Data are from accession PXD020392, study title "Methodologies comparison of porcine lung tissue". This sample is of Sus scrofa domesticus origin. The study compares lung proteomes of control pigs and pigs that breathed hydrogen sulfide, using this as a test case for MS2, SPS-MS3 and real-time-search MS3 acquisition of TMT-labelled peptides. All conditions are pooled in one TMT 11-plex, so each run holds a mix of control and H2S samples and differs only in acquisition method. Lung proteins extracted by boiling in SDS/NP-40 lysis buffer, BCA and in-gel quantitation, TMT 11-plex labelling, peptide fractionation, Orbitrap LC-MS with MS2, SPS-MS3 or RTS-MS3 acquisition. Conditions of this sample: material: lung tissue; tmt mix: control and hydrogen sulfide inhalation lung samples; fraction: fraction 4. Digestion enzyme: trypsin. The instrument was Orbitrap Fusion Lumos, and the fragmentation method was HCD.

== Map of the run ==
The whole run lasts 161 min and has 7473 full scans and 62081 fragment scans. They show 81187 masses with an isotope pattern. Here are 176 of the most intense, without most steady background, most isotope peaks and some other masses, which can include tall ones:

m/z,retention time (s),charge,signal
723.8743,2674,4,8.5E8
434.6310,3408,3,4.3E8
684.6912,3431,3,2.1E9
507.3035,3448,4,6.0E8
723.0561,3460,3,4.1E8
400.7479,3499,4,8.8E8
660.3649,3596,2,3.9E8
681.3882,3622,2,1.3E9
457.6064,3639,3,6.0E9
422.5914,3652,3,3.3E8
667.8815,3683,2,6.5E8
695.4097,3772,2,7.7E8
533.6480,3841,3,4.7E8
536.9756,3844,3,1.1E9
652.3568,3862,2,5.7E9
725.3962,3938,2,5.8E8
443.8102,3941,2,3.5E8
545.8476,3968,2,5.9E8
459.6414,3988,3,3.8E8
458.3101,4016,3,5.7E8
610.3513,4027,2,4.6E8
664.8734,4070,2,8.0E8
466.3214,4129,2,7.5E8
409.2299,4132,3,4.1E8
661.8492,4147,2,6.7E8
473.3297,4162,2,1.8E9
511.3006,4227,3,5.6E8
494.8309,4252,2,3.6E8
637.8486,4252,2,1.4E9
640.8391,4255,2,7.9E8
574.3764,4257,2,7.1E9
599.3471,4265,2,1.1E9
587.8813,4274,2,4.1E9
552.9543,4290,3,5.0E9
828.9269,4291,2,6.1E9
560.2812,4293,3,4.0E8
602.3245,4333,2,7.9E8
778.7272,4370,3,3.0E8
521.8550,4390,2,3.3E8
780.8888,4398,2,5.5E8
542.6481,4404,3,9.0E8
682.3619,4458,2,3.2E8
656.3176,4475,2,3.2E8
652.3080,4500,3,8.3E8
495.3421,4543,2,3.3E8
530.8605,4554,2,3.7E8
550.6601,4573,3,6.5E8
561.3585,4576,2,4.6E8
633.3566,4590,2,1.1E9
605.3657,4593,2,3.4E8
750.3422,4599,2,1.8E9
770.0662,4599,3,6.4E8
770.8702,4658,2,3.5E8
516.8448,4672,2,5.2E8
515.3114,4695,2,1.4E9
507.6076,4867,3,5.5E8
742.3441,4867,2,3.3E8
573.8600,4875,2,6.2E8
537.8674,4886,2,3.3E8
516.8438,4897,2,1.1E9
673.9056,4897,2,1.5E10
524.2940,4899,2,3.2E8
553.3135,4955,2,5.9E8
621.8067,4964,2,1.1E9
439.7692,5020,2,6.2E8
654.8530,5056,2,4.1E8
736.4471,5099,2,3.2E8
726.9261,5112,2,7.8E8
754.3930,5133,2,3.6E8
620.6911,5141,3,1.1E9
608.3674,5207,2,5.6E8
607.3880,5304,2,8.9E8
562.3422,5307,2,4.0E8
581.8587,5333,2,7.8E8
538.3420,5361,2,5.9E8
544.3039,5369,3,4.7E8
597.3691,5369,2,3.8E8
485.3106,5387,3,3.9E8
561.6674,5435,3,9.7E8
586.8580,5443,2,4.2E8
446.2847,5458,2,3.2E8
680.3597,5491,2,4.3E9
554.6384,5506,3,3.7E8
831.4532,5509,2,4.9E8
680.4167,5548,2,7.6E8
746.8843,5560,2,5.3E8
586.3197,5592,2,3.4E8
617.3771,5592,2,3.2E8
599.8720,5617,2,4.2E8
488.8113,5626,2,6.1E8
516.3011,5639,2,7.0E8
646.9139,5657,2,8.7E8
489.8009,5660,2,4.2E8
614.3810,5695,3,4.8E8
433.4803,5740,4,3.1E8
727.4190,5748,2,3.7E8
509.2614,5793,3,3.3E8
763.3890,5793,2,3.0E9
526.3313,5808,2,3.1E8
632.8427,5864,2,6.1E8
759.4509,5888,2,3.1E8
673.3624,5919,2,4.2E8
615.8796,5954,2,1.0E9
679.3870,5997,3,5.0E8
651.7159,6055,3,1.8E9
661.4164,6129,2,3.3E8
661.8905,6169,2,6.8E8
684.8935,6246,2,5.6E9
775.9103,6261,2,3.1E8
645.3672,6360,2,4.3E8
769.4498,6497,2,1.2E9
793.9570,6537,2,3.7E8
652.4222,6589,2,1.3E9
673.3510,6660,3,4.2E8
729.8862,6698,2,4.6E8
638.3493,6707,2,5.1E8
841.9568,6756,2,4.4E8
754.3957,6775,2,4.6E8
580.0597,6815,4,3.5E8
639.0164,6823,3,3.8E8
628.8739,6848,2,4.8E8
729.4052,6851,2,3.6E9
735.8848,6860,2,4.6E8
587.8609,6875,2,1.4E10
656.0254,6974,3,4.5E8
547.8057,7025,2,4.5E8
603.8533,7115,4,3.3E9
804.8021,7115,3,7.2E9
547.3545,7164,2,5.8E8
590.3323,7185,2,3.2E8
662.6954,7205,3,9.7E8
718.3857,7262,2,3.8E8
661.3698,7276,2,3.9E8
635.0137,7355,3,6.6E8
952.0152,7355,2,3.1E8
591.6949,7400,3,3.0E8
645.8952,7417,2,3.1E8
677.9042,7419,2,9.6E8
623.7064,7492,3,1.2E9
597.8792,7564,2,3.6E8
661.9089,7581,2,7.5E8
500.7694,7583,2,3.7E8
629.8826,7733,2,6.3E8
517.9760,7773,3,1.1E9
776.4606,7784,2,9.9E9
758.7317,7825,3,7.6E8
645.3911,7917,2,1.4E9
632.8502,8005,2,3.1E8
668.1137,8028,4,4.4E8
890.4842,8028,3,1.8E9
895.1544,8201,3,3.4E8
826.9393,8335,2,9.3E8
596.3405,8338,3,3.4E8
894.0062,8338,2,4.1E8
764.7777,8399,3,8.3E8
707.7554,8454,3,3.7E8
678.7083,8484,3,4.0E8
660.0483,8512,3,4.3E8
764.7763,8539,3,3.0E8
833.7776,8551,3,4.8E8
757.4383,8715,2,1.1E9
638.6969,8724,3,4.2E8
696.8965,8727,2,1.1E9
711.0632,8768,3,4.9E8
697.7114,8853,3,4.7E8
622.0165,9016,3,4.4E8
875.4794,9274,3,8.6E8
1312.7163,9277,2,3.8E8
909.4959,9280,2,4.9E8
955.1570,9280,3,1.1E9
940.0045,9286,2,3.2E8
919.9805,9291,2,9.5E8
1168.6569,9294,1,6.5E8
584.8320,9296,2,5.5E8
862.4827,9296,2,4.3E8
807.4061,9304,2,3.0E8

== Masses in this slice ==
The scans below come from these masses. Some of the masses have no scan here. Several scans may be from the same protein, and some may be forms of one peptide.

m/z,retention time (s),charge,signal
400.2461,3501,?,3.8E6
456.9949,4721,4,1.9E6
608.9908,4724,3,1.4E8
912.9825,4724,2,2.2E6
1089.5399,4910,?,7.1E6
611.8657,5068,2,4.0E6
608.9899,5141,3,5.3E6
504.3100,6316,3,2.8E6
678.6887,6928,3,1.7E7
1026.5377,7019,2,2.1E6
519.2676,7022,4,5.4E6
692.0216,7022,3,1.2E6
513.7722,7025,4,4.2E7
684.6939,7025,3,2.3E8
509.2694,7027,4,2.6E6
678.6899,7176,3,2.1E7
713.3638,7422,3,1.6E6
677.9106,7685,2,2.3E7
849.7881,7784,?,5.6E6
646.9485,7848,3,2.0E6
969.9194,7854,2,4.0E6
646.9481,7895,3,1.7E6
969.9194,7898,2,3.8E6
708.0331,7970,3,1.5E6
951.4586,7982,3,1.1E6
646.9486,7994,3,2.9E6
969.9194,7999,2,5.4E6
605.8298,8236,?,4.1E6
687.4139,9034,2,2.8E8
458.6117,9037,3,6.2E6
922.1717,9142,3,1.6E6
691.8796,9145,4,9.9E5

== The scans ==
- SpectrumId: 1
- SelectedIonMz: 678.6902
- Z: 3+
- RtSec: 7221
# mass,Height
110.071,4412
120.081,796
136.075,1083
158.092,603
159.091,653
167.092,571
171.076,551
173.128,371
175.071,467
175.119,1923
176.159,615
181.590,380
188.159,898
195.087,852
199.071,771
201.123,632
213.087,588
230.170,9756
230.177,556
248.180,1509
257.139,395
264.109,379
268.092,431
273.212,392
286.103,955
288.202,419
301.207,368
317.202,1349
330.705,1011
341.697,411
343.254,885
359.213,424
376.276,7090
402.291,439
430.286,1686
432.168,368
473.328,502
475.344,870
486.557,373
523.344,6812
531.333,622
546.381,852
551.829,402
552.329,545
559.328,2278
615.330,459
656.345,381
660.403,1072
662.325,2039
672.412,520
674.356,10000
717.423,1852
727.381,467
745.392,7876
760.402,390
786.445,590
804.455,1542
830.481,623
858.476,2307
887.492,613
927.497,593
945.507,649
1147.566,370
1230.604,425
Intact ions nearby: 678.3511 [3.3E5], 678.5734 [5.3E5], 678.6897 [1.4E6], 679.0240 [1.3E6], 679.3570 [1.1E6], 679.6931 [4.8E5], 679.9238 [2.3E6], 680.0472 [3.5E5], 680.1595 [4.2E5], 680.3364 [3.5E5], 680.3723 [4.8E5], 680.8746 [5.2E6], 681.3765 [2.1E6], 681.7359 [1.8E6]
Best hit: (tmt)-SLEDALSSDT(-h2o)SGHFK(tmt) [80%] / (tmt)-SLEDALSSDTS(-h2o)GHFK(tmt) [5%]
Same sequence; the site is what is uncertain.
Protein: Annexin (A0A8D1TFV6)
Assigned peaks under the best match: 376.276 y(1), 523.344 y(2), 660.403 y(3), 330.705 y(3)^2, 717.423 y(4), 359.213 y(4)^2, 804.455 y(5), 887.492 y(6), 317.202 b(1), 430.286 b(2), 559.328 b(3), 674.356 b(4), 745.392 b(5), 858.476 b(6), 945.507 b(7), 1147.566 b(9), 1230.604 b(10), 786.445 y(5)-H2O, 656.345 b(4)-H2O, 727.381 b(5)-H2O, 927.497 b(7)-H2O, 402.291 a(2), 531.333 a(3), 830.481 a(6), 167.092 GH-CO internal, 171.076 T(-h2o)S internal, 173.128 LS-CO internal, 175.071 SS internal, 195.087 GH internal, 199.071 DT(-h2o) internal, 201.123 LS internal, 268.092 SDT(-h2o)-H2O internal, 286.103 SDT(-h2o) internal, 110.071 imm(H), 120.081 imm(F), 230.170 tag ion

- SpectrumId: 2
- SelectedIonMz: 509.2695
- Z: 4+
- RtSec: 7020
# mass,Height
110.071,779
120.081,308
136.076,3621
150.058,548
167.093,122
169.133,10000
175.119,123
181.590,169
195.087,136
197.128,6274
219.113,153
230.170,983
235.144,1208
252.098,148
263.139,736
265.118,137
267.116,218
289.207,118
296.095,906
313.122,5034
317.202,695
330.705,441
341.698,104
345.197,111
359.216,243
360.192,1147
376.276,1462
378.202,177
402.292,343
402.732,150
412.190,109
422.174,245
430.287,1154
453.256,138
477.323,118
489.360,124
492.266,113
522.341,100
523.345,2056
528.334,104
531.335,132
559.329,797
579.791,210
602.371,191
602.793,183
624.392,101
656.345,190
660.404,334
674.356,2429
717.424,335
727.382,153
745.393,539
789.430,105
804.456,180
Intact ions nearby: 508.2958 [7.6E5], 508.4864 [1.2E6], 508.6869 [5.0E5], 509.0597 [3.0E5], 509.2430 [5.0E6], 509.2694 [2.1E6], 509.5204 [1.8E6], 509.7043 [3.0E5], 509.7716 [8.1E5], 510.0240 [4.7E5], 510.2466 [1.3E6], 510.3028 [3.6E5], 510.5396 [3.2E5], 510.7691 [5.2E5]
Best hit: (tmt)-SLEDALS(-h2o)SDTSGHFK(tmt) [35%] / (tmt)-SLEDALSS(-h2o)DTSGHFK(tmt) [35%] / (tmt)-SLEDALSSD(-h2o)TSGHFK(tmt) [15%]
Same sequence; the site is what is uncertain.
Protein: Annexin (A0A8D1TFV6)
Assigned peaks under the best match: 376.276 y(1), 523.345 y(2), 660.404 y(3), 330.705 y(3)^2, 717.424 y(4), 359.216 y(4)^2, 804.456 y(5), 402.732 y(5)^2, 453.256 y(6)^2, 317.202 b(1), 430.287 b(2), 559.329 b(3), 674.356 b(4), 745.393 b(5), 579.791 y(9)-H2O^2, 656.345 b(4)-H2O, 727.382 b(5)-H2O, 289.207 a(1), 402.292 a(2), 531.335 a(3), 110.071 imm(H), 120.081 imm(F), 230.170 tag ion

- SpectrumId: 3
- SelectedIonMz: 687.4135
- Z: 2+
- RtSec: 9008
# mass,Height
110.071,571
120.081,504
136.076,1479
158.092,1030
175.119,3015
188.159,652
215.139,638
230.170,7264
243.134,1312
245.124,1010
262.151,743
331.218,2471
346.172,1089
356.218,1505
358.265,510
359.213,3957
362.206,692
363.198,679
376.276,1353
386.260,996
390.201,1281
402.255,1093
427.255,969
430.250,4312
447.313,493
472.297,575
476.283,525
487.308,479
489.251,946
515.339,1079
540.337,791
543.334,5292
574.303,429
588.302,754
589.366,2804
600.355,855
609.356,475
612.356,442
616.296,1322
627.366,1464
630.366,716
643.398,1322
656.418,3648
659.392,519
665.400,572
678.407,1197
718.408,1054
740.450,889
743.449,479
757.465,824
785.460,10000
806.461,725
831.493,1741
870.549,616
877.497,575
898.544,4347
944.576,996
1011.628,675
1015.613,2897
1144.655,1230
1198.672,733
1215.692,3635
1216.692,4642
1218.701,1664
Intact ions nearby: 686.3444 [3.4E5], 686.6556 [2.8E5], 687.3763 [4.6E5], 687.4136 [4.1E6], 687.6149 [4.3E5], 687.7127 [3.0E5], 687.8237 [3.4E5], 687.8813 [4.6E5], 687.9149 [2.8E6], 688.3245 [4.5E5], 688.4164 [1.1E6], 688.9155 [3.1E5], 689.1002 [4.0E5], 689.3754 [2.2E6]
Best hit: (tmt)-EAILELITSR [99%]
Protein: Annexin (A0A8D1TFV6)
Assigned peaks: 175.119 y(1), 262.151 y(2), 363.198 y(3), 476.283 y(4), 589.366 y(5), 718.408 y(6), 831.493 y(7), 944.576 y(8), 1015.613 y(9), 359.213 b(1), 430.250 b(2), 543.334 b(3), 656.418 b(4), 785.460 b(5), 898.544 b(6), 1011.628 b(7), 158.092 y(1)-NH3, 245.124 y(2)-NH3, 346.172 y(3)-NH3, 331.218 a(1), 402.255 a(2), 515.339 a(3), 757.465 a(5), 870.549 a(6), 678.407 precursor-H2O^2, 215.139 IT internal, 243.134 LE internal, 356.218 ILE internal, 427.255 AILE internal, 230.170 tag ion

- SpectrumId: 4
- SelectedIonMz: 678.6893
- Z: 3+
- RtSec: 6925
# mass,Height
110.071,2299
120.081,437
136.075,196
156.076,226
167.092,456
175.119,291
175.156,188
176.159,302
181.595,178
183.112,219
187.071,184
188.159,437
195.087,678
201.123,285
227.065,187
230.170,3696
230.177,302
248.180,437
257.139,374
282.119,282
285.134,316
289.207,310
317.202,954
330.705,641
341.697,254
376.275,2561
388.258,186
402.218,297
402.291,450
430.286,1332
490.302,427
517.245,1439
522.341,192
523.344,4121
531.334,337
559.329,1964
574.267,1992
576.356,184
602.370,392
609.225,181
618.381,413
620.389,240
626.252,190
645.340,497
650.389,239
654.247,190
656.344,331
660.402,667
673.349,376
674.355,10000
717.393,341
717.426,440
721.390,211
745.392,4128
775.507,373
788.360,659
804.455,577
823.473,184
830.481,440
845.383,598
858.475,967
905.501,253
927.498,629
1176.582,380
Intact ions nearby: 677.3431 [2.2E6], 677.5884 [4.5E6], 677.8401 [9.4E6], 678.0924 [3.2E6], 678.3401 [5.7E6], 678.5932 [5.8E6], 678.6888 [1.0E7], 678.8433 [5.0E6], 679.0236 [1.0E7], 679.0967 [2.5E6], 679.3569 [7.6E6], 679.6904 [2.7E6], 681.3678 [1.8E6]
Best hit: (tmt)-SLEDALS(-h2o)SDTSGHFK(tmt) [50%] / (tmt)-SLEDALSS(-h2o)DTSGHFK(tmt) [25%] / (tmt)-SLEDALSSD(-h2o)TSGHFK(tmt) [15%]
Same sequence; the site is what is uncertain.
Protein: Annexin (A0A8D1TFV6)
Assigned peaks under the best match: 376.275 y(1), 523.344 y(2), 660.402 y(3), 330.705 y(3)^2, 717.426 y(4), 804.455 y(5), 905.501 y(6), 1176.582 y(9), 645.340 y(10)^2, 317.202 b(1), 430.286 b(2), 559.329 b(3), 674.355 b(4), 745.392 b(5), 858.475 b(6), 927.498 b(7), 656.344 b(4)-H2O, 289.207 a(1), 402.291 a(2), 531.334 a(3), 717.393 a(5), 830.481 a(6), 167.092 GH-CO internal, 183.112 LS(-h2o) internal, 187.071 DA internal, 195.087 GH internal, 257.139 HF-CO internal, 282.119 SGH internal, 285.134 HF internal, 110.071 imm(H), 120.081 imm(F), 230.170 tag ion

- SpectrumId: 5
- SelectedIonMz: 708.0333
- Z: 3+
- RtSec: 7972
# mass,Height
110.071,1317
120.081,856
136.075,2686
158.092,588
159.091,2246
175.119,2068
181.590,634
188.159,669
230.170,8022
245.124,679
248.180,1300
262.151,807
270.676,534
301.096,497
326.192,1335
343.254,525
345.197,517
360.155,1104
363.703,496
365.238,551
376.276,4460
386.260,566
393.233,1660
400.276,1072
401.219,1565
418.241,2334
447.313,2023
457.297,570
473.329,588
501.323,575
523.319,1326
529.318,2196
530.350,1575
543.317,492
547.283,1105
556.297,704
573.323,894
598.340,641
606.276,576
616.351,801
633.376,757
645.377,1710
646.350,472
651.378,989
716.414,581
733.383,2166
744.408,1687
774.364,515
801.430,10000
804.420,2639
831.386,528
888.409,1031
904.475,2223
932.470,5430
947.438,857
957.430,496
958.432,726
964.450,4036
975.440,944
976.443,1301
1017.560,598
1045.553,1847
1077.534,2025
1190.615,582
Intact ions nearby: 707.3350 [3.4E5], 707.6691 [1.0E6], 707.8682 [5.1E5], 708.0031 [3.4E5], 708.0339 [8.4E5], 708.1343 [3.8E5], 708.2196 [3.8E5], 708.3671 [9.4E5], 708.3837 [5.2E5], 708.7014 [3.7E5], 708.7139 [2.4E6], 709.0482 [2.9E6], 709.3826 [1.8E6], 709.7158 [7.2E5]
Best hit: (tmt)-GIESQGMLLC(cam)ASVEGVSR [99%]
Protein: Tyrosine--tRNA ligase (FNDC5, A0A8D0W7B9)
Assigned peaks: 175.119 y(1), 262.151 y(2), 418.241 y(4), 547.283 y(5), 646.350 y(6), 733.383 y(7), 804.420 y(8), 964.450 y(9), 1077.534 y(10), 1190.615 y(11), 400.276 b(2), 529.318 b(3), 616.351 b(4), 744.408 b(5), 801.430 b(6), 932.470 b(7), 1045.553 b(8), 158.092 y(1)-NH3, 245.124 y(2)-NH3, 598.340 b(4)-H2O, 501.323 a(3), 716.414 a(5), 904.475 a(7), 1017.560 a(8), 230.170 tag ion

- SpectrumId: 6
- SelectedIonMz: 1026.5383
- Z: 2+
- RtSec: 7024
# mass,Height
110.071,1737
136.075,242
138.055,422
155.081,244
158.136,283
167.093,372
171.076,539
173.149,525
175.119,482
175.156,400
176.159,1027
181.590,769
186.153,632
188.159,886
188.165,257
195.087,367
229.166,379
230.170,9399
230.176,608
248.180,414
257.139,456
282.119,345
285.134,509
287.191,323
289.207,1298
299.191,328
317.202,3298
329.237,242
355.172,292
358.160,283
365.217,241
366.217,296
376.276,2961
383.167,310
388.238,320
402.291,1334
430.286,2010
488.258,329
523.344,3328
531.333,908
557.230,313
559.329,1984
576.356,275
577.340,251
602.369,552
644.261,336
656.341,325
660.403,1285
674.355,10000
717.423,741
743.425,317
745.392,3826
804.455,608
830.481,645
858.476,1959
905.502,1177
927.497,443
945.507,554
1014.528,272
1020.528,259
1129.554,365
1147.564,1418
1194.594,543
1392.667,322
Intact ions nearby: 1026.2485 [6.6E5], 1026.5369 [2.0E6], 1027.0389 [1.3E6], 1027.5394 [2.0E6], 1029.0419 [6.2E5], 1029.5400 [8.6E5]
Best hit: (tmt)-SLEDALSSDTSGHFK(tmt) [99%]
Protein: Annexin (A0A8D1TFV6)
Assigned peaks: 376.276 y(1), 523.344 y(2), 660.403 y(3), 717.423 y(4), 804.455 y(5), 905.502 y(6), 1020.528 y(7), 1194.594 y(9), 317.202 b(1), 430.286 b(2), 559.329 b(3), 674.355 b(4), 745.392 b(5), 858.476 b(6), 945.507 b(7), 1147.564 b(9), 1392.667 b(12), 656.341 b(4)-H2O, 927.497 b(7)-H2O, 1014.528 b(8)-H2O, 1129.554 b(9)-H2O, 289.207 a(1), 402.291 a(2), 531.333 a(3), 830.481 a(6), 167.093 GH-CO internal, 195.087 GH internal, 257.139 HF-CO internal, 282.119 SGH internal, 285.134 HF internal, 358.160 LED internal, 383.167 TSGH internal, 110.071 imm(H), 230.170 tag ion

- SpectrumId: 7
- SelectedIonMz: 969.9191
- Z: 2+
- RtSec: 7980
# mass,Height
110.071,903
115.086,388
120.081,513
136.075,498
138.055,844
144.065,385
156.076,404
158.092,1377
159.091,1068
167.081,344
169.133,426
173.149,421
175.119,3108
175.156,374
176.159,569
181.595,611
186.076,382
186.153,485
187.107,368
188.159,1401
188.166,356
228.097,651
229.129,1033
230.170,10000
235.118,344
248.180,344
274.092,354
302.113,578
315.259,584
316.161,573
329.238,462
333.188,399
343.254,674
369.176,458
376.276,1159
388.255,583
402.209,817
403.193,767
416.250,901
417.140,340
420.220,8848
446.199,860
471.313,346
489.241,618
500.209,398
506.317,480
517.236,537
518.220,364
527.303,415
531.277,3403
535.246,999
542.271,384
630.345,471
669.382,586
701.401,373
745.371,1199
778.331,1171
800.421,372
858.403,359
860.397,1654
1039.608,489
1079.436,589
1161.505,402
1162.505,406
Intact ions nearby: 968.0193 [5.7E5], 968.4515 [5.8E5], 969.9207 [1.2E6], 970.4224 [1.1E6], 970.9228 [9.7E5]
Best hit: (tmt)-WDVDDWDNEN(deam)SSAR [99%]
Protein: Spectrin beta chain (A0A480YNX2)
Assigned peaks: 175.119 y(1), 333.188 y(3), 420.220 y(4), 535.246 y(5), 778.331 y(7), 1079.436 y(9), 416.250 b(1), 531.277 b(2), 630.345 b(3), 745.371 b(4), 860.397 b(5), 1161.505 b(7), 158.092 y(1)-NH3, 229.129 y(2)-NH3, 316.161 y(3)-NH3, 402.209 y(4)-H2O, 403.193 y(4)-NH3, 517.236 y(5)-H2O, 518.220 y(5)-NH3, 388.255 a(1), 302.113 DW internal, 417.140 DDW internal, 159.091 imm(W), 230.170 tag ion, 1162.505 b(7) M+1

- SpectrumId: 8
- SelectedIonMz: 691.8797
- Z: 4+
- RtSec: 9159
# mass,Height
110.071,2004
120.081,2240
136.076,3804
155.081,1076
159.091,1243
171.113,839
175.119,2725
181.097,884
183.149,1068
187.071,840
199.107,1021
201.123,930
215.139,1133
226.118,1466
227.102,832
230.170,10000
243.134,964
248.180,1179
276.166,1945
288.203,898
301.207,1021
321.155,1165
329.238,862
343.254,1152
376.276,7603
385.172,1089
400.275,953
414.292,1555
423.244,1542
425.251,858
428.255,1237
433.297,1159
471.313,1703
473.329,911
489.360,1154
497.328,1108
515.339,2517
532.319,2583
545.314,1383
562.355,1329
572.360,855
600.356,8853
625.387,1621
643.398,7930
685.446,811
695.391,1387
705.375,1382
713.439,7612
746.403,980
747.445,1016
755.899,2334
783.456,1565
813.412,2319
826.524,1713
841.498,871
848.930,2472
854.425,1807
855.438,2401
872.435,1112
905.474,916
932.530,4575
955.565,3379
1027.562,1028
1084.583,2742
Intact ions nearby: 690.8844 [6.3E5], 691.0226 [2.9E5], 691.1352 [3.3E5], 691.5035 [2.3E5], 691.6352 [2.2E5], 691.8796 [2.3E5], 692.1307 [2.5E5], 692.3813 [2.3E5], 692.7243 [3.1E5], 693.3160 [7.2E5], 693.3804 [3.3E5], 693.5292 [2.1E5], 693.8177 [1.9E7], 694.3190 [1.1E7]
Best hit: (tmt)-VAAEILEIADTSSGDK(tmt)TSLETR [99%]
Protein: Annexin (A0A8D1TFV6)
Assigned peaks: 175.119 y(1), 276.166 y(2), 532.319 y(7)^2, 705.375 y(11)^2, 755.899 y(12)^2, 813.412 y(13)^2, 848.930 y(14)^2, 905.474 y(15)^2, 329.238 b(1), 400.275 b(2), 471.313 b(3), 600.356 b(4), 713.439 b(5), 826.524 b(6), 955.565 b(7), 572.360 a(4), 685.446 a(5), 230.170 tag ion

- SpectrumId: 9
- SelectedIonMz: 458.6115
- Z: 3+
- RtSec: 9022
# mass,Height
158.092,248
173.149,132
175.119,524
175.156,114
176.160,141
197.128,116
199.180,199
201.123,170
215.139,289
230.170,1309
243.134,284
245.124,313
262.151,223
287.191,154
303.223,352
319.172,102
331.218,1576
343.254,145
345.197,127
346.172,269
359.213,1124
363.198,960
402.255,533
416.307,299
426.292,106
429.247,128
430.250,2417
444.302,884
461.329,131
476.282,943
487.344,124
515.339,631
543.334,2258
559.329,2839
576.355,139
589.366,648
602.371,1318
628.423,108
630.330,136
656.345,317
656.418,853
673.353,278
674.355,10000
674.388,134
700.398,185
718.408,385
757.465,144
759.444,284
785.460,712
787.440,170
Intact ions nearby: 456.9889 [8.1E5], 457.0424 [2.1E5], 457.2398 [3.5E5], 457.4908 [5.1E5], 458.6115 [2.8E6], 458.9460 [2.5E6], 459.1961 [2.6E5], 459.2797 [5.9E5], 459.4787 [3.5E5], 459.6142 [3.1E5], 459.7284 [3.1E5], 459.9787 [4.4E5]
Same neutral mass as scan 3, in a different charge state and at about the same time. Recurring here: that scan's b(4), b(5), y(1), y(2), y(3), y(4), y(5) and y(6).
Best hit: (tmt)-EAILELITSR [99%]
Protein: Annexin (A0A8D1TFV6)
Assigned peaks: 175.119 y(1), 262.151 y(2), 363.198 y(3), 476.282 y(4), 589.366 y(5), 718.408 y(6), 359.213 b(1), 430.250 b(2), 543.334 b(3), 656.418 b(4), 785.460 b(5), 158.092 y(1)-NH3, 245.124 y(2)-NH3, 346.172 y(3)-NH3, 700.398 y(6)-H2O, 331.218 a(1), 402.255 a(2), 515.339 a(3), 628.423 a(4), 757.465 a(5), 197.128 IT-H2O internal, 215.139 IT internal, 243.134 LE internal, 230.170 tag ion

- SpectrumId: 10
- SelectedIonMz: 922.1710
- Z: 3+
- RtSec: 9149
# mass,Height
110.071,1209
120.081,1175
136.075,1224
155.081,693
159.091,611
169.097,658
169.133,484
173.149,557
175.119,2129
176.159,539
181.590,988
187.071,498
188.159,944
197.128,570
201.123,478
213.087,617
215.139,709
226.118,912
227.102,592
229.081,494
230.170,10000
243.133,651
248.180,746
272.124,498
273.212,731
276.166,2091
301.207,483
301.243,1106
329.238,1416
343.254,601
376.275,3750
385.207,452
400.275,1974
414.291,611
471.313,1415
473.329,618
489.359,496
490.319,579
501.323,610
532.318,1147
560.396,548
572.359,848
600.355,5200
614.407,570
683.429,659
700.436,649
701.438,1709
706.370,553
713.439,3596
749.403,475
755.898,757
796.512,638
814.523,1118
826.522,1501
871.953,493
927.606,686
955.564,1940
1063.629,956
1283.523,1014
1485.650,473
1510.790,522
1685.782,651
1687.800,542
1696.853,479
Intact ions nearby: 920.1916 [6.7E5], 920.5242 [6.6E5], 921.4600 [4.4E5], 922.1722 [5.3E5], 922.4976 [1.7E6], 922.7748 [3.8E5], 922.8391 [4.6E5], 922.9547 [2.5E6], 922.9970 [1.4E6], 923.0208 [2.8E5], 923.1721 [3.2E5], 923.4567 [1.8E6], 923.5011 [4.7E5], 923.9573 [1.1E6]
The same neutral mass as scan 8, at another charge and at about the same time. Recurring here: scan 8's b(4), b(5), b(6), b(7), y(1), y(2), y(7)^2 and y(12)^2.
Best hit: (tmt)-VAAEILEIADTSSGDK(tmt)TSLETR [99%]
Protein: Annexin (A0A8D1TFV6)
Assigned peaks: 175.119 y(1), 276.166 y(2), 706.370 y(6), 1063.629 y(7), 532.318 y(7)^2, 1510.790 y(12), 755.898 y(12)^2, 1696.853 y(14), 329.238 b(1), 400.275 b(2), 471.313 b(3), 600.355 b(4), 713.439 b(5), 826.522 b(6), 955.564 b(7), 301.243 a(1), 572.359 a(4), 272.124 AAE internal, 385.207 AAEI internal, 230.170 tag ion

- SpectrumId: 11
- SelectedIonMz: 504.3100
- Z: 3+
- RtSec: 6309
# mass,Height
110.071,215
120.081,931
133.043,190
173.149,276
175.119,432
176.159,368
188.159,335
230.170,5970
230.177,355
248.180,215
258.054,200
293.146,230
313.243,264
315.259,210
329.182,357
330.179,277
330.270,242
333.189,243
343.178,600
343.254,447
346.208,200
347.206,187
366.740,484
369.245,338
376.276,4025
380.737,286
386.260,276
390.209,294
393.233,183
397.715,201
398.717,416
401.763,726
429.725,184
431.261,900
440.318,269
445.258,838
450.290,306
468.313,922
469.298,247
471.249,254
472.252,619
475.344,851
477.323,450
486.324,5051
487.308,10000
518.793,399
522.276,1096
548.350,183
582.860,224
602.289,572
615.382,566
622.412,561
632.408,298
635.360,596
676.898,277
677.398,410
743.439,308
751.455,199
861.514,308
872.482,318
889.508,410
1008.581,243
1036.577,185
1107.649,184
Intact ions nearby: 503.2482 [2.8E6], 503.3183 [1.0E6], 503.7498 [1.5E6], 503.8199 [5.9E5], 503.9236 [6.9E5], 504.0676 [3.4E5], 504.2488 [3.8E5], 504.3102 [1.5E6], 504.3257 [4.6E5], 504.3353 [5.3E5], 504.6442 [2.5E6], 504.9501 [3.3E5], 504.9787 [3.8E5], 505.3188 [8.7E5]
Best hit: (tmt)-RVFQEFVK(tmt) [99%]
Protein: Annexin (A0A8D1TFV6)
Assigned peaks: 376.276 y(1), 475.344 y(2), 622.412 y(3), 751.455 y(4), 632.408 b(3), 380.737 b(4)^2, 889.508 b(5), 445.258 b(5)^2, 1036.577 b(6), 518.793 b(6)^2, 1107.649 y(7)-H2O, 468.313 b(2)-NH3, 615.382 b(3)-NH3, 743.439 b(4)-NH3, 872.482 b(5)-NH3, 861.514 a(5), 1008.581 a(6), 120.081 imm(F), 230.170 tag ion

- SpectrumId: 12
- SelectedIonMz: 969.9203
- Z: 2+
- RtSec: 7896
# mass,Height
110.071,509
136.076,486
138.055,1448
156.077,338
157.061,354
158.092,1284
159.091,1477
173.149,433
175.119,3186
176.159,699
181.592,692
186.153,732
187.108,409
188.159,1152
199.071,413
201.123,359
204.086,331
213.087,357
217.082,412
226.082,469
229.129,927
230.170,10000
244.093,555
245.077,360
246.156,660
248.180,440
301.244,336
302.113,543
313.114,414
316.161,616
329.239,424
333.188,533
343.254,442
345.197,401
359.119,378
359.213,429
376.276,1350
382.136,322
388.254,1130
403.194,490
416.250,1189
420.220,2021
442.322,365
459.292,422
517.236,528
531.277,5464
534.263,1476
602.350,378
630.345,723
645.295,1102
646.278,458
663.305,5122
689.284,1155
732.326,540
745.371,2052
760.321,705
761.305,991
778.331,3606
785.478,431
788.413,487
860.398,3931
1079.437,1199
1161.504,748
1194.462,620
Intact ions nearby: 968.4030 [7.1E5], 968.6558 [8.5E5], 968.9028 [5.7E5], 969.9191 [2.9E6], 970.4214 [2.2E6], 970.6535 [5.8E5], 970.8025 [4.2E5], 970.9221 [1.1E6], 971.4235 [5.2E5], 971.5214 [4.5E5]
The same precursor as scan 7. A modification may sit on another residue here, which would move the fragments between the two sites. Recurring here: that scan's b(4), b(5), b(7), y(1), y(3), y(4), y(7) and y(9).
Best hit: (tmt)-WDVDDWDN(deam)ENSSAR [99%]
Protein: Spectrin beta chain (A0A480YNX2)
Assigned peaks: 175.119 y(1), 246.156 y(2), 333.188 y(3), 420.220 y(4), 534.263 y(5), 663.305 y(6), 778.331 y(7), 1079.437 y(9), 1194.462 y(10), 416.250 b(1), 531.277 b(2), 630.345 b(3), 745.371 b(4), 860.398 b(5), 1161.504 b(7), 158.092 y(1)-NH3, 229.129 y(2)-NH3, 316.161 y(3)-NH3, 403.194 y(4)-NH3, 517.236 y(5)-NH3, 645.295 y(6)-H2O, 646.278 y(6)-NH3, 760.321 y(7)-H2O, 761.305 y(7)-NH3, 388.254 a(1), 602.350 a(3), 217.082 N(deam)E-CO internal, 226.082 EN-H2O internal, 244.093 EN internal, 245.077 N(deam)E internal, 302.113 DW internal, 359.119 N(deam)EN internal, 159.091 imm(W), 230.170 tag ion

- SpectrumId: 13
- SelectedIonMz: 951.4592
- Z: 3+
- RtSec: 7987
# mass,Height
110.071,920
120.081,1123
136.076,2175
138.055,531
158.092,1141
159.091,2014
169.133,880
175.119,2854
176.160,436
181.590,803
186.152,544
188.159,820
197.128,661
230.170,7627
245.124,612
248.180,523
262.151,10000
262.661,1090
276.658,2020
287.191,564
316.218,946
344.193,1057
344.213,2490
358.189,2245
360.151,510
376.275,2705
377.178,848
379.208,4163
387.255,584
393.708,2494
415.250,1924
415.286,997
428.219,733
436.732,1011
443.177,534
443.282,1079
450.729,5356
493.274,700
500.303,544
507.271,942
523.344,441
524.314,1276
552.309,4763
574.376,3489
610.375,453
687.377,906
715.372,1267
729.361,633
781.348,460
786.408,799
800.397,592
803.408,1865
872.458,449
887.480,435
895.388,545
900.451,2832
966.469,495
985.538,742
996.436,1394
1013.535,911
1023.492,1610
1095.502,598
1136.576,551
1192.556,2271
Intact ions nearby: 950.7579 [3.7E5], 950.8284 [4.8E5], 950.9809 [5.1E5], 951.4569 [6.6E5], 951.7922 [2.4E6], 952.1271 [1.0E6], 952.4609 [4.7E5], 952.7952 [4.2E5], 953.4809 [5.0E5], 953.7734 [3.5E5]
Best hit: (tmt)-GQHYANIWQGEFPVTNTGEDGFR [99%]
Protein: Formylglycine-generating enzyme (A0A480DMY7)
Assigned peaks: 175.119 y(1), 379.208 y(3), 781.348 y(7), 895.388 y(8), 996.436 y(9), 1095.502 y(10), 1192.556 y(11), 287.191 b(1), 415.250 b(2), 552.309 b(3), 276.658 b(3)^2, 715.372 b(4), 358.189 b(4)^2, 786.408 b(5), 393.708 b(5)^2, 900.451 b(6), 450.729 b(6)^2, 1013.535 b(7), 507.271 b(7)^2, 158.092 y(1)-NH3, 387.255 a(2), 524.314 a(3), 687.377 a(4), 872.458 a(6), 985.538 a(7), 169.133 PV-CO internal, 197.128 PV internal, 110.071 imm(H), 120.081 imm(F), 136.076 imm(Y), 159.091 imm(W), 230.170 tag ion

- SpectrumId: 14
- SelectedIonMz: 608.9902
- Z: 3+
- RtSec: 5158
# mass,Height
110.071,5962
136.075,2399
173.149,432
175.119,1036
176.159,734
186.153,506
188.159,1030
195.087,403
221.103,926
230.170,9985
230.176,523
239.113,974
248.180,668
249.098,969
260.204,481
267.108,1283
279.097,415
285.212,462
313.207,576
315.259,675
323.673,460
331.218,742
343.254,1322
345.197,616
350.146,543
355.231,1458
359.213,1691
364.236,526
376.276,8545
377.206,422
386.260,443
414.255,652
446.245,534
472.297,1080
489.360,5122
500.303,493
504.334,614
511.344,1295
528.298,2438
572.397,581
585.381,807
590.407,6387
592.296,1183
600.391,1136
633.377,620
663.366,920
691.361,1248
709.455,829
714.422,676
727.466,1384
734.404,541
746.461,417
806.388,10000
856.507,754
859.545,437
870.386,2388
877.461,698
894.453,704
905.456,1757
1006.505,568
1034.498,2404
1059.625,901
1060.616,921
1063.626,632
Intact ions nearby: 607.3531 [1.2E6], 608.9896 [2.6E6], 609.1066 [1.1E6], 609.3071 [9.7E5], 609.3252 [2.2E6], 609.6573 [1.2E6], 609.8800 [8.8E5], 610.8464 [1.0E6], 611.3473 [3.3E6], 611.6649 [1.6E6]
Best hit: (tmt)-M(ox)TNYDVEHTIK(tmt) [99%]
Protein: Annexin (A0A8D1TFV6)
Assigned peaks: 376.276 y(1), 489.360 y(2), 590.407 y(3), 727.466 y(4), 364.236 y(4)^2, 856.507 y(5), 377.206 b(1), 592.296 b(3), 870.386 b(5), 572.397 y(3)-H2O, 709.455 y(4)-H2O, 355.231 y(4)-H2O^2, 414.255 b(2)-CH4SO, 528.298 b(3)-CH4SO, 691.361 b(4)-CH4SO, 806.388 b(5)-CH4SO, 905.456 b(6)-CH4SO, 1034.498 b(7)-CH4SO, 110.071 imm(H), 136.075 imm(Y), 230.170 tag ion

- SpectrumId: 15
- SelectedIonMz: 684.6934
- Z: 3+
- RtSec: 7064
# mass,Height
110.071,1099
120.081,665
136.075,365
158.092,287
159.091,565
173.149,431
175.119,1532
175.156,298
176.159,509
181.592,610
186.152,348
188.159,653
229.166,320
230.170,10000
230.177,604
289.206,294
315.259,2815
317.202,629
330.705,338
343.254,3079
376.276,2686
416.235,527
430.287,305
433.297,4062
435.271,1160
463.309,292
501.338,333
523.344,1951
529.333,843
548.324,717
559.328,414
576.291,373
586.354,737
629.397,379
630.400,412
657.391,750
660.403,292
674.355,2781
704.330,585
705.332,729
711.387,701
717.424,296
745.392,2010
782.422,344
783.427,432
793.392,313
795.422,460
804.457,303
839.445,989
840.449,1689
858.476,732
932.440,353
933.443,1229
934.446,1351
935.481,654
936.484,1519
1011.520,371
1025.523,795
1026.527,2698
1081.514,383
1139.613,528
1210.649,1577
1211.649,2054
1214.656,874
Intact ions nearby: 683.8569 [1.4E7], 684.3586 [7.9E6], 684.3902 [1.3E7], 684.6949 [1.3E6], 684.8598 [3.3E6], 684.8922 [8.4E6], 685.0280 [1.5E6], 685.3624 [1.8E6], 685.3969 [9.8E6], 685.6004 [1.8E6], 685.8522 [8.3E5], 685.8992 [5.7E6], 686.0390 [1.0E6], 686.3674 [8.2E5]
Same neutral mass as scan 6, in a different charge state. Recurring here: scan 6's b(4), b(5), b(6), y(1), y(2), y(3), y(4) and y(5).
Best hit: (tmt)-SLEDALSSDTSGHFK(tmt) [99%]
Protein: Annexin (A0A8D1TFV6)
Assigned peaks: 376.276 y(1), 523.344 y(2), 660.403 y(3), 330.705 y(3)^2, 717.424 y(4), 804.457 y(5), 317.202 b(1), 430.287 b(2), 559.328 b(3), 674.355 b(4), 745.392 b(5), 858.476 b(6), 289.206 a(1), 110.071 imm(H), 120.081 imm(F), 230.170 tag ion
Probably co-isolated: (tmt)-IWGAYDGK(tmt) (2+, m/z 684.39): 433.297 y(2), 529.333 b(2), 548.324 y(3), 586.354 b(3), 657.391 b(4), 711.387 y(4), 782.422 y(5), 839.445 y(6), 935.481 b(6), 1025.523 y(7)

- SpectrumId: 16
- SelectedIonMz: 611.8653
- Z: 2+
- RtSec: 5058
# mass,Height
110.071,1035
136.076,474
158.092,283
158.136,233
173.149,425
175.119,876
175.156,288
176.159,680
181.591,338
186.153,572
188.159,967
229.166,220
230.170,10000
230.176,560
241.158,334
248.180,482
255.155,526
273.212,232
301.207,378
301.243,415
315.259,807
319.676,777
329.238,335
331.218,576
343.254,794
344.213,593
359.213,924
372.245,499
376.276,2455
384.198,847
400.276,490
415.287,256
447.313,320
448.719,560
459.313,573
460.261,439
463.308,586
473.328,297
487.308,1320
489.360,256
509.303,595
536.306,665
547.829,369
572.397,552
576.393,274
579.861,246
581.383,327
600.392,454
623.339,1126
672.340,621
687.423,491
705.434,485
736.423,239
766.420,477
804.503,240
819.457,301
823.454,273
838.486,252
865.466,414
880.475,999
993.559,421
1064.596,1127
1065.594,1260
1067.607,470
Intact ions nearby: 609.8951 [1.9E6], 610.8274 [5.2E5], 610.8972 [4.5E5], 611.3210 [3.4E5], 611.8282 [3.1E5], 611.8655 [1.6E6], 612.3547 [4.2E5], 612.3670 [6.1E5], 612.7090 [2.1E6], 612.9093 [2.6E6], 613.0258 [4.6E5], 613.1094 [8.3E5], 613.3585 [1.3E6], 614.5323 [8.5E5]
Best hit: (tmt)-LGSISC(cam)K(tmt) [99%]
Protein: Tyrosine--tRNA ligase (FNDC5, A0A8D0W7B9)
Assigned peaks: 376.276 y(1), 536.306 y(2), 623.339 y(3), 736.423 y(4), 823.454 y(5), 880.475 y(6), 343.254 b(1), 400.276 b(2), 487.308 b(3), 600.392 b(4), 687.423 b(5), 315.259 a(1), 459.313 a(3), 572.397 a(4), 230.170 tag ion

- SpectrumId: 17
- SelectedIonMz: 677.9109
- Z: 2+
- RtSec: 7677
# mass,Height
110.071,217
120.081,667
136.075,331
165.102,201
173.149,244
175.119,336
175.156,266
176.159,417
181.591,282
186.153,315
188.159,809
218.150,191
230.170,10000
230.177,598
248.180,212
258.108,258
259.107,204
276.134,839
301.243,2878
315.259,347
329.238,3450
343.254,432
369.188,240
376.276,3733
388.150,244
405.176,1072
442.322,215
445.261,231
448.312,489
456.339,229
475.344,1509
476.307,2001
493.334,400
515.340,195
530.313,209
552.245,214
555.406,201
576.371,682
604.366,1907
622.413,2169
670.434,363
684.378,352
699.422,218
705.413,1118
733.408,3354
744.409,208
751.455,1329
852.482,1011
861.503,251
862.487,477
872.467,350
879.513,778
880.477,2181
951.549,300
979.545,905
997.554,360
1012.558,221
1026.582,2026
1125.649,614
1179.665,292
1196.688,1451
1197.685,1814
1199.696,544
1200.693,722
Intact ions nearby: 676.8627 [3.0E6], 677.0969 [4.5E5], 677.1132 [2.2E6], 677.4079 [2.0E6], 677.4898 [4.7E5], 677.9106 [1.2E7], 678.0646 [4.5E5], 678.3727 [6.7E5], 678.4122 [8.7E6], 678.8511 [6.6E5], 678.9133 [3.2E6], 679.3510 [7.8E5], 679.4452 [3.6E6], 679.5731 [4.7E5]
Against scan 11, the neutral mass is about 156.10 Da lighter. Recurring here: scan 11's y(1), y(2), y(3) and y(4). Shifted by that mass: that scan's b(3) to 476.307 (b(2) here), b(5) to 733.408 (b(4) here), b(6) to 880.477 (b(5) here).
Best hit: (tmt)-VFQEFVK(tmt) [99%]
Protein: Annexin (A0A8D1TFV6)
Assigned peaks: 376.276 y(1), 475.344 y(2), 622.413 y(3), 751.455 y(4), 879.513 y(5), 1026.582 y(6), 329.238 b(1), 476.307 b(2), 604.366 b(3), 733.408 b(4), 880.477 b(5), 979.545 b(6), 861.503 y(5)-H2O, 862.487 y(5)-NH3, 301.243 a(1), 448.312 a(2), 576.371 a(3), 705.413 a(4), 852.482 a(5), 951.549 a(6), 258.108 QE internal, 276.134 FQ internal, 405.176 FQE internal, 552.245 FQEF internal, 120.081 imm(F), 230.170 tag ion

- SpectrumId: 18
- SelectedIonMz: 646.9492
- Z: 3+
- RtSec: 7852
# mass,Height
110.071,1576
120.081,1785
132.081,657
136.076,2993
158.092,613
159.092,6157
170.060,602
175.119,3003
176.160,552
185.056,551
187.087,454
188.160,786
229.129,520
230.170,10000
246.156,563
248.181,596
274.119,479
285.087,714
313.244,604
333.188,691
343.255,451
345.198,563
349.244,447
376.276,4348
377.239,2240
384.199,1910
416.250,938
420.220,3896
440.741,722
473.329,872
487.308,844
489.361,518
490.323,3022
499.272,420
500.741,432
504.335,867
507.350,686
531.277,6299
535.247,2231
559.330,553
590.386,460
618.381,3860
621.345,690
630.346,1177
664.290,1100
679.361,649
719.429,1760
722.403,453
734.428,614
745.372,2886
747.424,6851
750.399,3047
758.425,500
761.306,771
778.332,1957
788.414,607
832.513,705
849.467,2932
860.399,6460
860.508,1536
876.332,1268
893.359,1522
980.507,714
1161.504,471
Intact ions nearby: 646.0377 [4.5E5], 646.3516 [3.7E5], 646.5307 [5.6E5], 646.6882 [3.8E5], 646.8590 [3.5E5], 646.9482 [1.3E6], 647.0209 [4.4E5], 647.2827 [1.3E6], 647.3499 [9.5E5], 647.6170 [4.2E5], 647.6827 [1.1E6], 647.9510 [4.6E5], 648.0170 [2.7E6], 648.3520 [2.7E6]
Same neutral mass as scan 12, at another charge. A modification may sit on another residue here, which would move the fragments between the two sites. Shared peaks include that scan's b(4), b(5), b(7), y(1), y(2), y(3), y(4) and y(7).
Best hit: (tmt)-WDVDDWDNEN(deam)SSAR [99%]
Protein: Spectrin beta chain (A0A480YNX2)
Assigned peaks: 175.119 y(1), 246.156 y(2), 333.188 y(3), 420.220 y(4), 535.247 y(5), 664.290 y(6), 778.332 y(7), 893.359 y(8), 416.250 b(1), 531.277 b(2), 630.346 b(3), 745.372 b(4), 860.399 b(5), 1161.504 b(7), 158.092 y(1)-NH3, 229.129 y(2)-NH3, 761.306 y(7)-NH3, 876.332 y(8)-NH3, 159.092 imm(W), 230.170 tag ion

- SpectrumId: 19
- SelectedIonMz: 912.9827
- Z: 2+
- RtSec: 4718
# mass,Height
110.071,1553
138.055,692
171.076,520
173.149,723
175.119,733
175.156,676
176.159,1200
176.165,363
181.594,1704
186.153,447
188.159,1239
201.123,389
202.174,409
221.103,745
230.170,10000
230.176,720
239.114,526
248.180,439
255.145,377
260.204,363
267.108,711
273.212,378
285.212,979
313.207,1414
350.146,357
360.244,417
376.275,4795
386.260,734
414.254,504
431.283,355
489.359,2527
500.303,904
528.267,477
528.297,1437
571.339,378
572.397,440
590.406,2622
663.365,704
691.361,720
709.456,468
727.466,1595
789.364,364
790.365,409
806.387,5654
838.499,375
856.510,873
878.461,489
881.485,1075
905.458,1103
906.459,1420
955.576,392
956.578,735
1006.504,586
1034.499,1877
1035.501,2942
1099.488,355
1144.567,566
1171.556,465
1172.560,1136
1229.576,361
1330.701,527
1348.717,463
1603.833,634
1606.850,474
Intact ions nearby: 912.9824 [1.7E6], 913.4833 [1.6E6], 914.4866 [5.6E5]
Same neutral mass as scan 14, in a different charge state, but 7 min earlier. The peaks in common include scan 14's y(1), y(2), y(3), y(4) and y(5).
Best hit: (tmt)-M(ox)TNYDVEHTIK(tmt) [99%]
Protein: Annexin (A0A8D1TFV6)
Assigned peaks: 376.275 y(1), 489.359 y(2), 590.406 y(3), 727.466 y(4), 856.510 y(5), 955.576 y(6), 572.397 y(3)-H2O, 709.456 y(4)-H2O, 838.499 y(5)-H2O, 414.254 b(2)-CH4SO, 528.297 b(3)-CH4SO, 691.361 b(4)-CH4SO, 806.387 b(5)-CH4SO, 905.458 b(6)-CH4SO, 1034.499 b(7)-CH4SO, 1171.556 b(8)-CH4SO, 110.071 imm(H), 230.170 tag ion

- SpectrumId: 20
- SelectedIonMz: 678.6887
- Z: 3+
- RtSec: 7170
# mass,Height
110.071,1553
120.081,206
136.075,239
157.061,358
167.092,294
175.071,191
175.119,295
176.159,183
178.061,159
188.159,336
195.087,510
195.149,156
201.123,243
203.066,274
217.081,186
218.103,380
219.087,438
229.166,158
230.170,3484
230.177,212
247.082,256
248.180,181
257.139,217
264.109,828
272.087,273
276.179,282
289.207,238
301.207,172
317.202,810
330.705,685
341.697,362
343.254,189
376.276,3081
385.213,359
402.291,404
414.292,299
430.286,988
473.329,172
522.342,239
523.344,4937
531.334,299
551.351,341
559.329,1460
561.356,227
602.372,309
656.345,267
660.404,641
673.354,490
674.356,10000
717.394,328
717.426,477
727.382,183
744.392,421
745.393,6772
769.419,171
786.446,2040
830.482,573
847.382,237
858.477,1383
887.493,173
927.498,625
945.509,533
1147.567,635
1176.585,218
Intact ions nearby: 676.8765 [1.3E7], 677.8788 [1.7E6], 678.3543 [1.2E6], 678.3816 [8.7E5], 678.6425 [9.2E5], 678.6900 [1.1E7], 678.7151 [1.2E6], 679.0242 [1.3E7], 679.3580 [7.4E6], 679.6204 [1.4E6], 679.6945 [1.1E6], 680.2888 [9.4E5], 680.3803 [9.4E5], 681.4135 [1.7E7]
Compared with scan 15, this peptide measures about 18.01 Da lighter. Recurring here: scan 15's b(4), b(5), b(6), y(1), y(2), y(3), y(3)^2 and y(4). Shifted by that mass: scan 15's y(5) to 786.446.
Best hit: (tmt)-SLEDALSSDTS(-h2o)GHFK(tmt) [90%]
Protein: Annexin (A0A8D1TFV6)
Assigned peaks: 376.276 y(1), 523.344 y(2), 660.404 y(3), 330.705 y(3)^2, 717.426 y(4), 786.446 y(5), 887.493 y(6), 1176.585 y(9), 317.202 b(1), 430.286 b(2), 559.329 b(3), 674.356 b(4), 745.393 b(5), 858.477 b(6), 945.509 b(7), 1147.567 b(9), 769.419 y(5)-NH3, 385.213 y(5)-NH3^2, 656.345 b(4)-H2O, 727.382 b(5)-H2O, 927.498 b(7)-H2O, 289.207 a(1), 402.291 a(2), 531.334 a(3), 717.394 a(5), 830.482 a(6), 157.061 SS-H2O internal, 167.092 GH-CO internal, 175.071 SS internal, 195.087 GH internal, 201.123 LS internal, 203.066 SD internal, 217.081 DT internal, 264.109 S(-h2o)GH internal, 110.071 imm(H), 120.081 imm(F), 230.170 tag ion

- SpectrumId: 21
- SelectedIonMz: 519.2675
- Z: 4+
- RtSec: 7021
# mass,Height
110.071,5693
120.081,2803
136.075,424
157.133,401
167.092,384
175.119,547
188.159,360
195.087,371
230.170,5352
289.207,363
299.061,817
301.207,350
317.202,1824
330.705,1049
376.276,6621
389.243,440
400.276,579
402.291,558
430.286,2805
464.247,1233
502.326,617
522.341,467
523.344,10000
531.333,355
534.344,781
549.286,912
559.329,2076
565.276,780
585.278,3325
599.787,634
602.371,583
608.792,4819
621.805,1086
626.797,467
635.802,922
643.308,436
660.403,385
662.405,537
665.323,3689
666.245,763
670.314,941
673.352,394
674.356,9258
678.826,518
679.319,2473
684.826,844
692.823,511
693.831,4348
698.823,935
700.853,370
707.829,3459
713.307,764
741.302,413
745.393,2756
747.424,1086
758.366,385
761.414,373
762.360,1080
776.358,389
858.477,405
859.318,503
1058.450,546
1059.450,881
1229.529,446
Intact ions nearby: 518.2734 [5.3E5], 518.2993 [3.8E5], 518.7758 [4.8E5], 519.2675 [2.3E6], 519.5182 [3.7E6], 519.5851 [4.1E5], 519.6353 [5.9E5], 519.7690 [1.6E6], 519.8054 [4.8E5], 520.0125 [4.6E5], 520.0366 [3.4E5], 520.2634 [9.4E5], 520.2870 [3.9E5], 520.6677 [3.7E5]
Relative to scan 6, this peptide measures about 21.98 Da heavier. Shared peaks include scan 6's b(2), b(3), b(4), b(5), b(6), y(1), y(2) and y(3).
Best hit: (tmt)-SLEDALSSDTSGHFK(tmt) with a sodium ion in place of a proton (+21.982 Da) (unlocalised) [90%]
Protein: Annexin (A0A8D1TFV6)
Assigned peaks: 376.276 y(1), 523.344 y(2), 660.403 y(3), 330.705 y(3)^2, 565.276 y(8)^2, 608.792 y(9)^2, 700.853 y(11)^2, 758.366 y(12)^2, 317.202 b(1), 430.286 b(2), 559.329 b(3), 674.356 b(4), 745.393 b(5), 858.477 b(6), 776.358 b(13)^2, 599.787 y(9)-H2O^2, 289.207 a(1), 402.291 a(2), 531.333 a(3), 167.092 GH-CO internal, 195.087 GH internal, 110.071 imm(H), 120.081 imm(F), 230.170 tag ion

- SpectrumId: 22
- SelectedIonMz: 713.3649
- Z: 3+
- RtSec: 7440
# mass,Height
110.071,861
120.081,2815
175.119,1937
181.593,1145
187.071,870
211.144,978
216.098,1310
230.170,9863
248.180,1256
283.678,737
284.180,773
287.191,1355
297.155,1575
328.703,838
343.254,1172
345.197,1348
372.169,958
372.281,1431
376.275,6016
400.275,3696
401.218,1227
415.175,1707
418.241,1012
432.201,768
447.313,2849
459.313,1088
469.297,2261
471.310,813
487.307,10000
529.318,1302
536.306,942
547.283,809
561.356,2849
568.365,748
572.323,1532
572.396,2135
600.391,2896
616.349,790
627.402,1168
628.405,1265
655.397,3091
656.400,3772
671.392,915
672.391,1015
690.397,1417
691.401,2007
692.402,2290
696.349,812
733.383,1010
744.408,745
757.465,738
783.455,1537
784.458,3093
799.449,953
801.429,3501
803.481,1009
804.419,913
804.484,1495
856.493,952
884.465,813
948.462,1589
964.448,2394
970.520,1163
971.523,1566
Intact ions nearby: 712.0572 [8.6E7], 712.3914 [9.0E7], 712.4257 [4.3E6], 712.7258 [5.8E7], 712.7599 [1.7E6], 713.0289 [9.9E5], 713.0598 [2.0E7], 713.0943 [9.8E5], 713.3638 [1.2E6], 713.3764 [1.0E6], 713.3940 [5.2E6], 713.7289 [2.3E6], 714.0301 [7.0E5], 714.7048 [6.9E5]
Compared with scan 5, the neutral mass is about 15.99 Da heavier. Shared peaks include scan 5's b(5), b(6), y(1), y(4), y(5), y(7), y(8) and y(9). Moved by the same mass: that scan's b(7) to 948.462.
Best hit: (tmt)-GIESQGM(ox)LLC(cam)ASVEGVSR [99%]
Protein: Tyrosine--tRNA ligase (FNDC5, A0A8D0W7B9)
Assigned peaks: 175.119 y(1), 418.241 y(4), 547.283 y(5), 733.383 y(7), 804.419 y(8), 964.448 y(9), 287.191 b(1), 400.275 b(2), 529.318 b(3), 616.349 b(4), 744.408 b(5), 801.429 b(6), 948.462 b(7), 401.218 y(4)-NH3, 884.465 b(7)-CH4SO, 372.281 a(2), 230.170 tag ion
Probably co-isolated: (tmt)-GLSPAQADSQFLENAK(tmt) (3+, m/z 712.06): 376.275 y(1), 447.313 y(2), 487.307 b(3), 561.356 y(3), 655.397 b(5), 690.397 y(4), 783.455 b(6), 803.481 y(5)

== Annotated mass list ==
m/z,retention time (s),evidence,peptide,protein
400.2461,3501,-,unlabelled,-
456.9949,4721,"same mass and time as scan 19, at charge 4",(tmt)-M(ox)TNYDVEHTIK(tmt),Annexin (A0A8D1TFV6)
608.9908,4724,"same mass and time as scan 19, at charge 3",(tmt)-M(ox)TNYDVEHTIK(tmt),Annexin (A0A8D1TFV6)
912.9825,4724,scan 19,(tmt)-M(ox)TNYDVEHTIK(tmt),Annexin (A0A8D1TFV6)
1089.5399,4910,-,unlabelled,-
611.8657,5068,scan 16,(tmt)-LGSISC(cam)K(tmt),FNDC5
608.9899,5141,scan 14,(tmt)-M(ox)TNYDVEHTIK(tmt),Annexin (A0A8D1TFV6)
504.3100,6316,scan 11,(tmt)-RVFQEFVK(tmt),Annexin (A0A8D1TFV6)
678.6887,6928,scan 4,(tmt)-SLEDALS(-h2o)SDTSGHFK(tmt) (site uncertain),Annexin (A0A8D1TFV6)
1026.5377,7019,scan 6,(tmt)-SLEDALSSDTSGHFK(tmt),Annexin (A0A8D1TFV6)
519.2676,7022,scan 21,"(tmt)-SLEDALSSDTSGHFK(tmt) plus a sodium ion in place of a proton (+21.982 Da), site not determined",Annexin (A0A8D1TFV6)
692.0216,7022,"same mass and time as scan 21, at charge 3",(tmt)-SLEDALSSDTSGHFK(tmt) with a sodium ion in place of a proton (+21.982 Da) (unlocalised),Annexin (A0A8D1TFV6)
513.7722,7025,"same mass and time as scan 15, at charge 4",(tmt)-SLEDALSSDTSGHFK(tmt),Annexin (A0A8D1TFV6)
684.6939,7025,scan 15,(tmt)-SLEDALSSDTSGHFK(tmt),Annexin (A0A8D1TFV6)
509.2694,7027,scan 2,(tmt)-SLEDALS(-h2o)SDTSGHFK(tmt) (site uncertain),Annexin (A0A8D1TFV6)
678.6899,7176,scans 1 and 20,(tmt)-SLEDALSSDTS(-h2o)GHFK(tmt),Annexin (A0A8D1TFV6)
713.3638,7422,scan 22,(tmt)-GIESQGM(ox)LLC(cam)ASVEGVSR,FNDC5
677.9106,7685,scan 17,(tmt)-VFQEFVK(tmt),Annexin (A0A8D1TFV6)
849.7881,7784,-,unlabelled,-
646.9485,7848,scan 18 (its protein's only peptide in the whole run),(tmt)-WDVDDWDNEN(deam)SSAR,Spectrin beta chain (A0A480YNX2) (rests on one peptide)
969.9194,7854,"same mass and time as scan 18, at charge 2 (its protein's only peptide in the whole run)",(tmt)-WDVDDWDNEN(deam)SSAR,Spectrin beta chain (A0A480YNX2) (rests on one peptide)
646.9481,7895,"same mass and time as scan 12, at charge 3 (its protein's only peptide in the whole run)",(tmt)-WDVDDWDN(deam)ENSSAR,Spectrin beta chain (A0A480YNX2) (rests on one peptide)
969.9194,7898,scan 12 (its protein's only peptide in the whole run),(tmt)-WDVDDWDN(deam)ENSSAR,Spectrin beta chain (A0A480YNX2) (rests on one peptide)
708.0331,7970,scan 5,(tmt)-GIESQGMLLC(cam)ASVEGVSR,FNDC5
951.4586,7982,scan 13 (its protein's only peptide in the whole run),(tmt)-GQHYANIWQGEFPVTNTGEDGFR,Formylglycine-generating enzyme (A0A480DMY7) (rests on one peptide)
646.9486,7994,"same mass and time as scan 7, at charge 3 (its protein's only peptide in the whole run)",(tmt)-WDVDDWDNEN(deam)SSAR,Spectrin beta chain (A0A480YNX2) (rests on one peptide)
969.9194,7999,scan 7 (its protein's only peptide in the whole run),(tmt)-WDVDDWDNEN(deam)SSAR,Spectrin beta chain (A0A480YNX2) (rests on one peptide)
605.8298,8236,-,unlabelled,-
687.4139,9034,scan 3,(tmt)-EAILELITSR,Annexin (A0A8D1TFV6)
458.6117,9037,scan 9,(tmt)-EAILELITSR,Annexin (A0A8D1TFV6)
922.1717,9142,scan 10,(tmt)-VAAEILEIADTSSGDK(tmt)TSLETR,Annexin (A0A8D1TFV6)
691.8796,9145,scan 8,(tmt)-VAAEILEIADTSSGDK(tmt)TSLETR,Annexin (A0A8D1TFV6)

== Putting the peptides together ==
- Scans 1, 2, 3, 4, 6, 8, 9, 10, 11, 14, 15, 17, 19, 20 and 21: 6 peptides of Annexin (A0A8D1TFV6). These scans cover residues 41-50, 484-498, 525-546 and 561-579 of its 702 residues.
- Scans 5, 16 and 22: 2 peptides of Tyrosine--tRNA ligase (FNDC5, A0A8D0W7B9). These scans cover residues 516-533 and 597-603 of its 611 residues.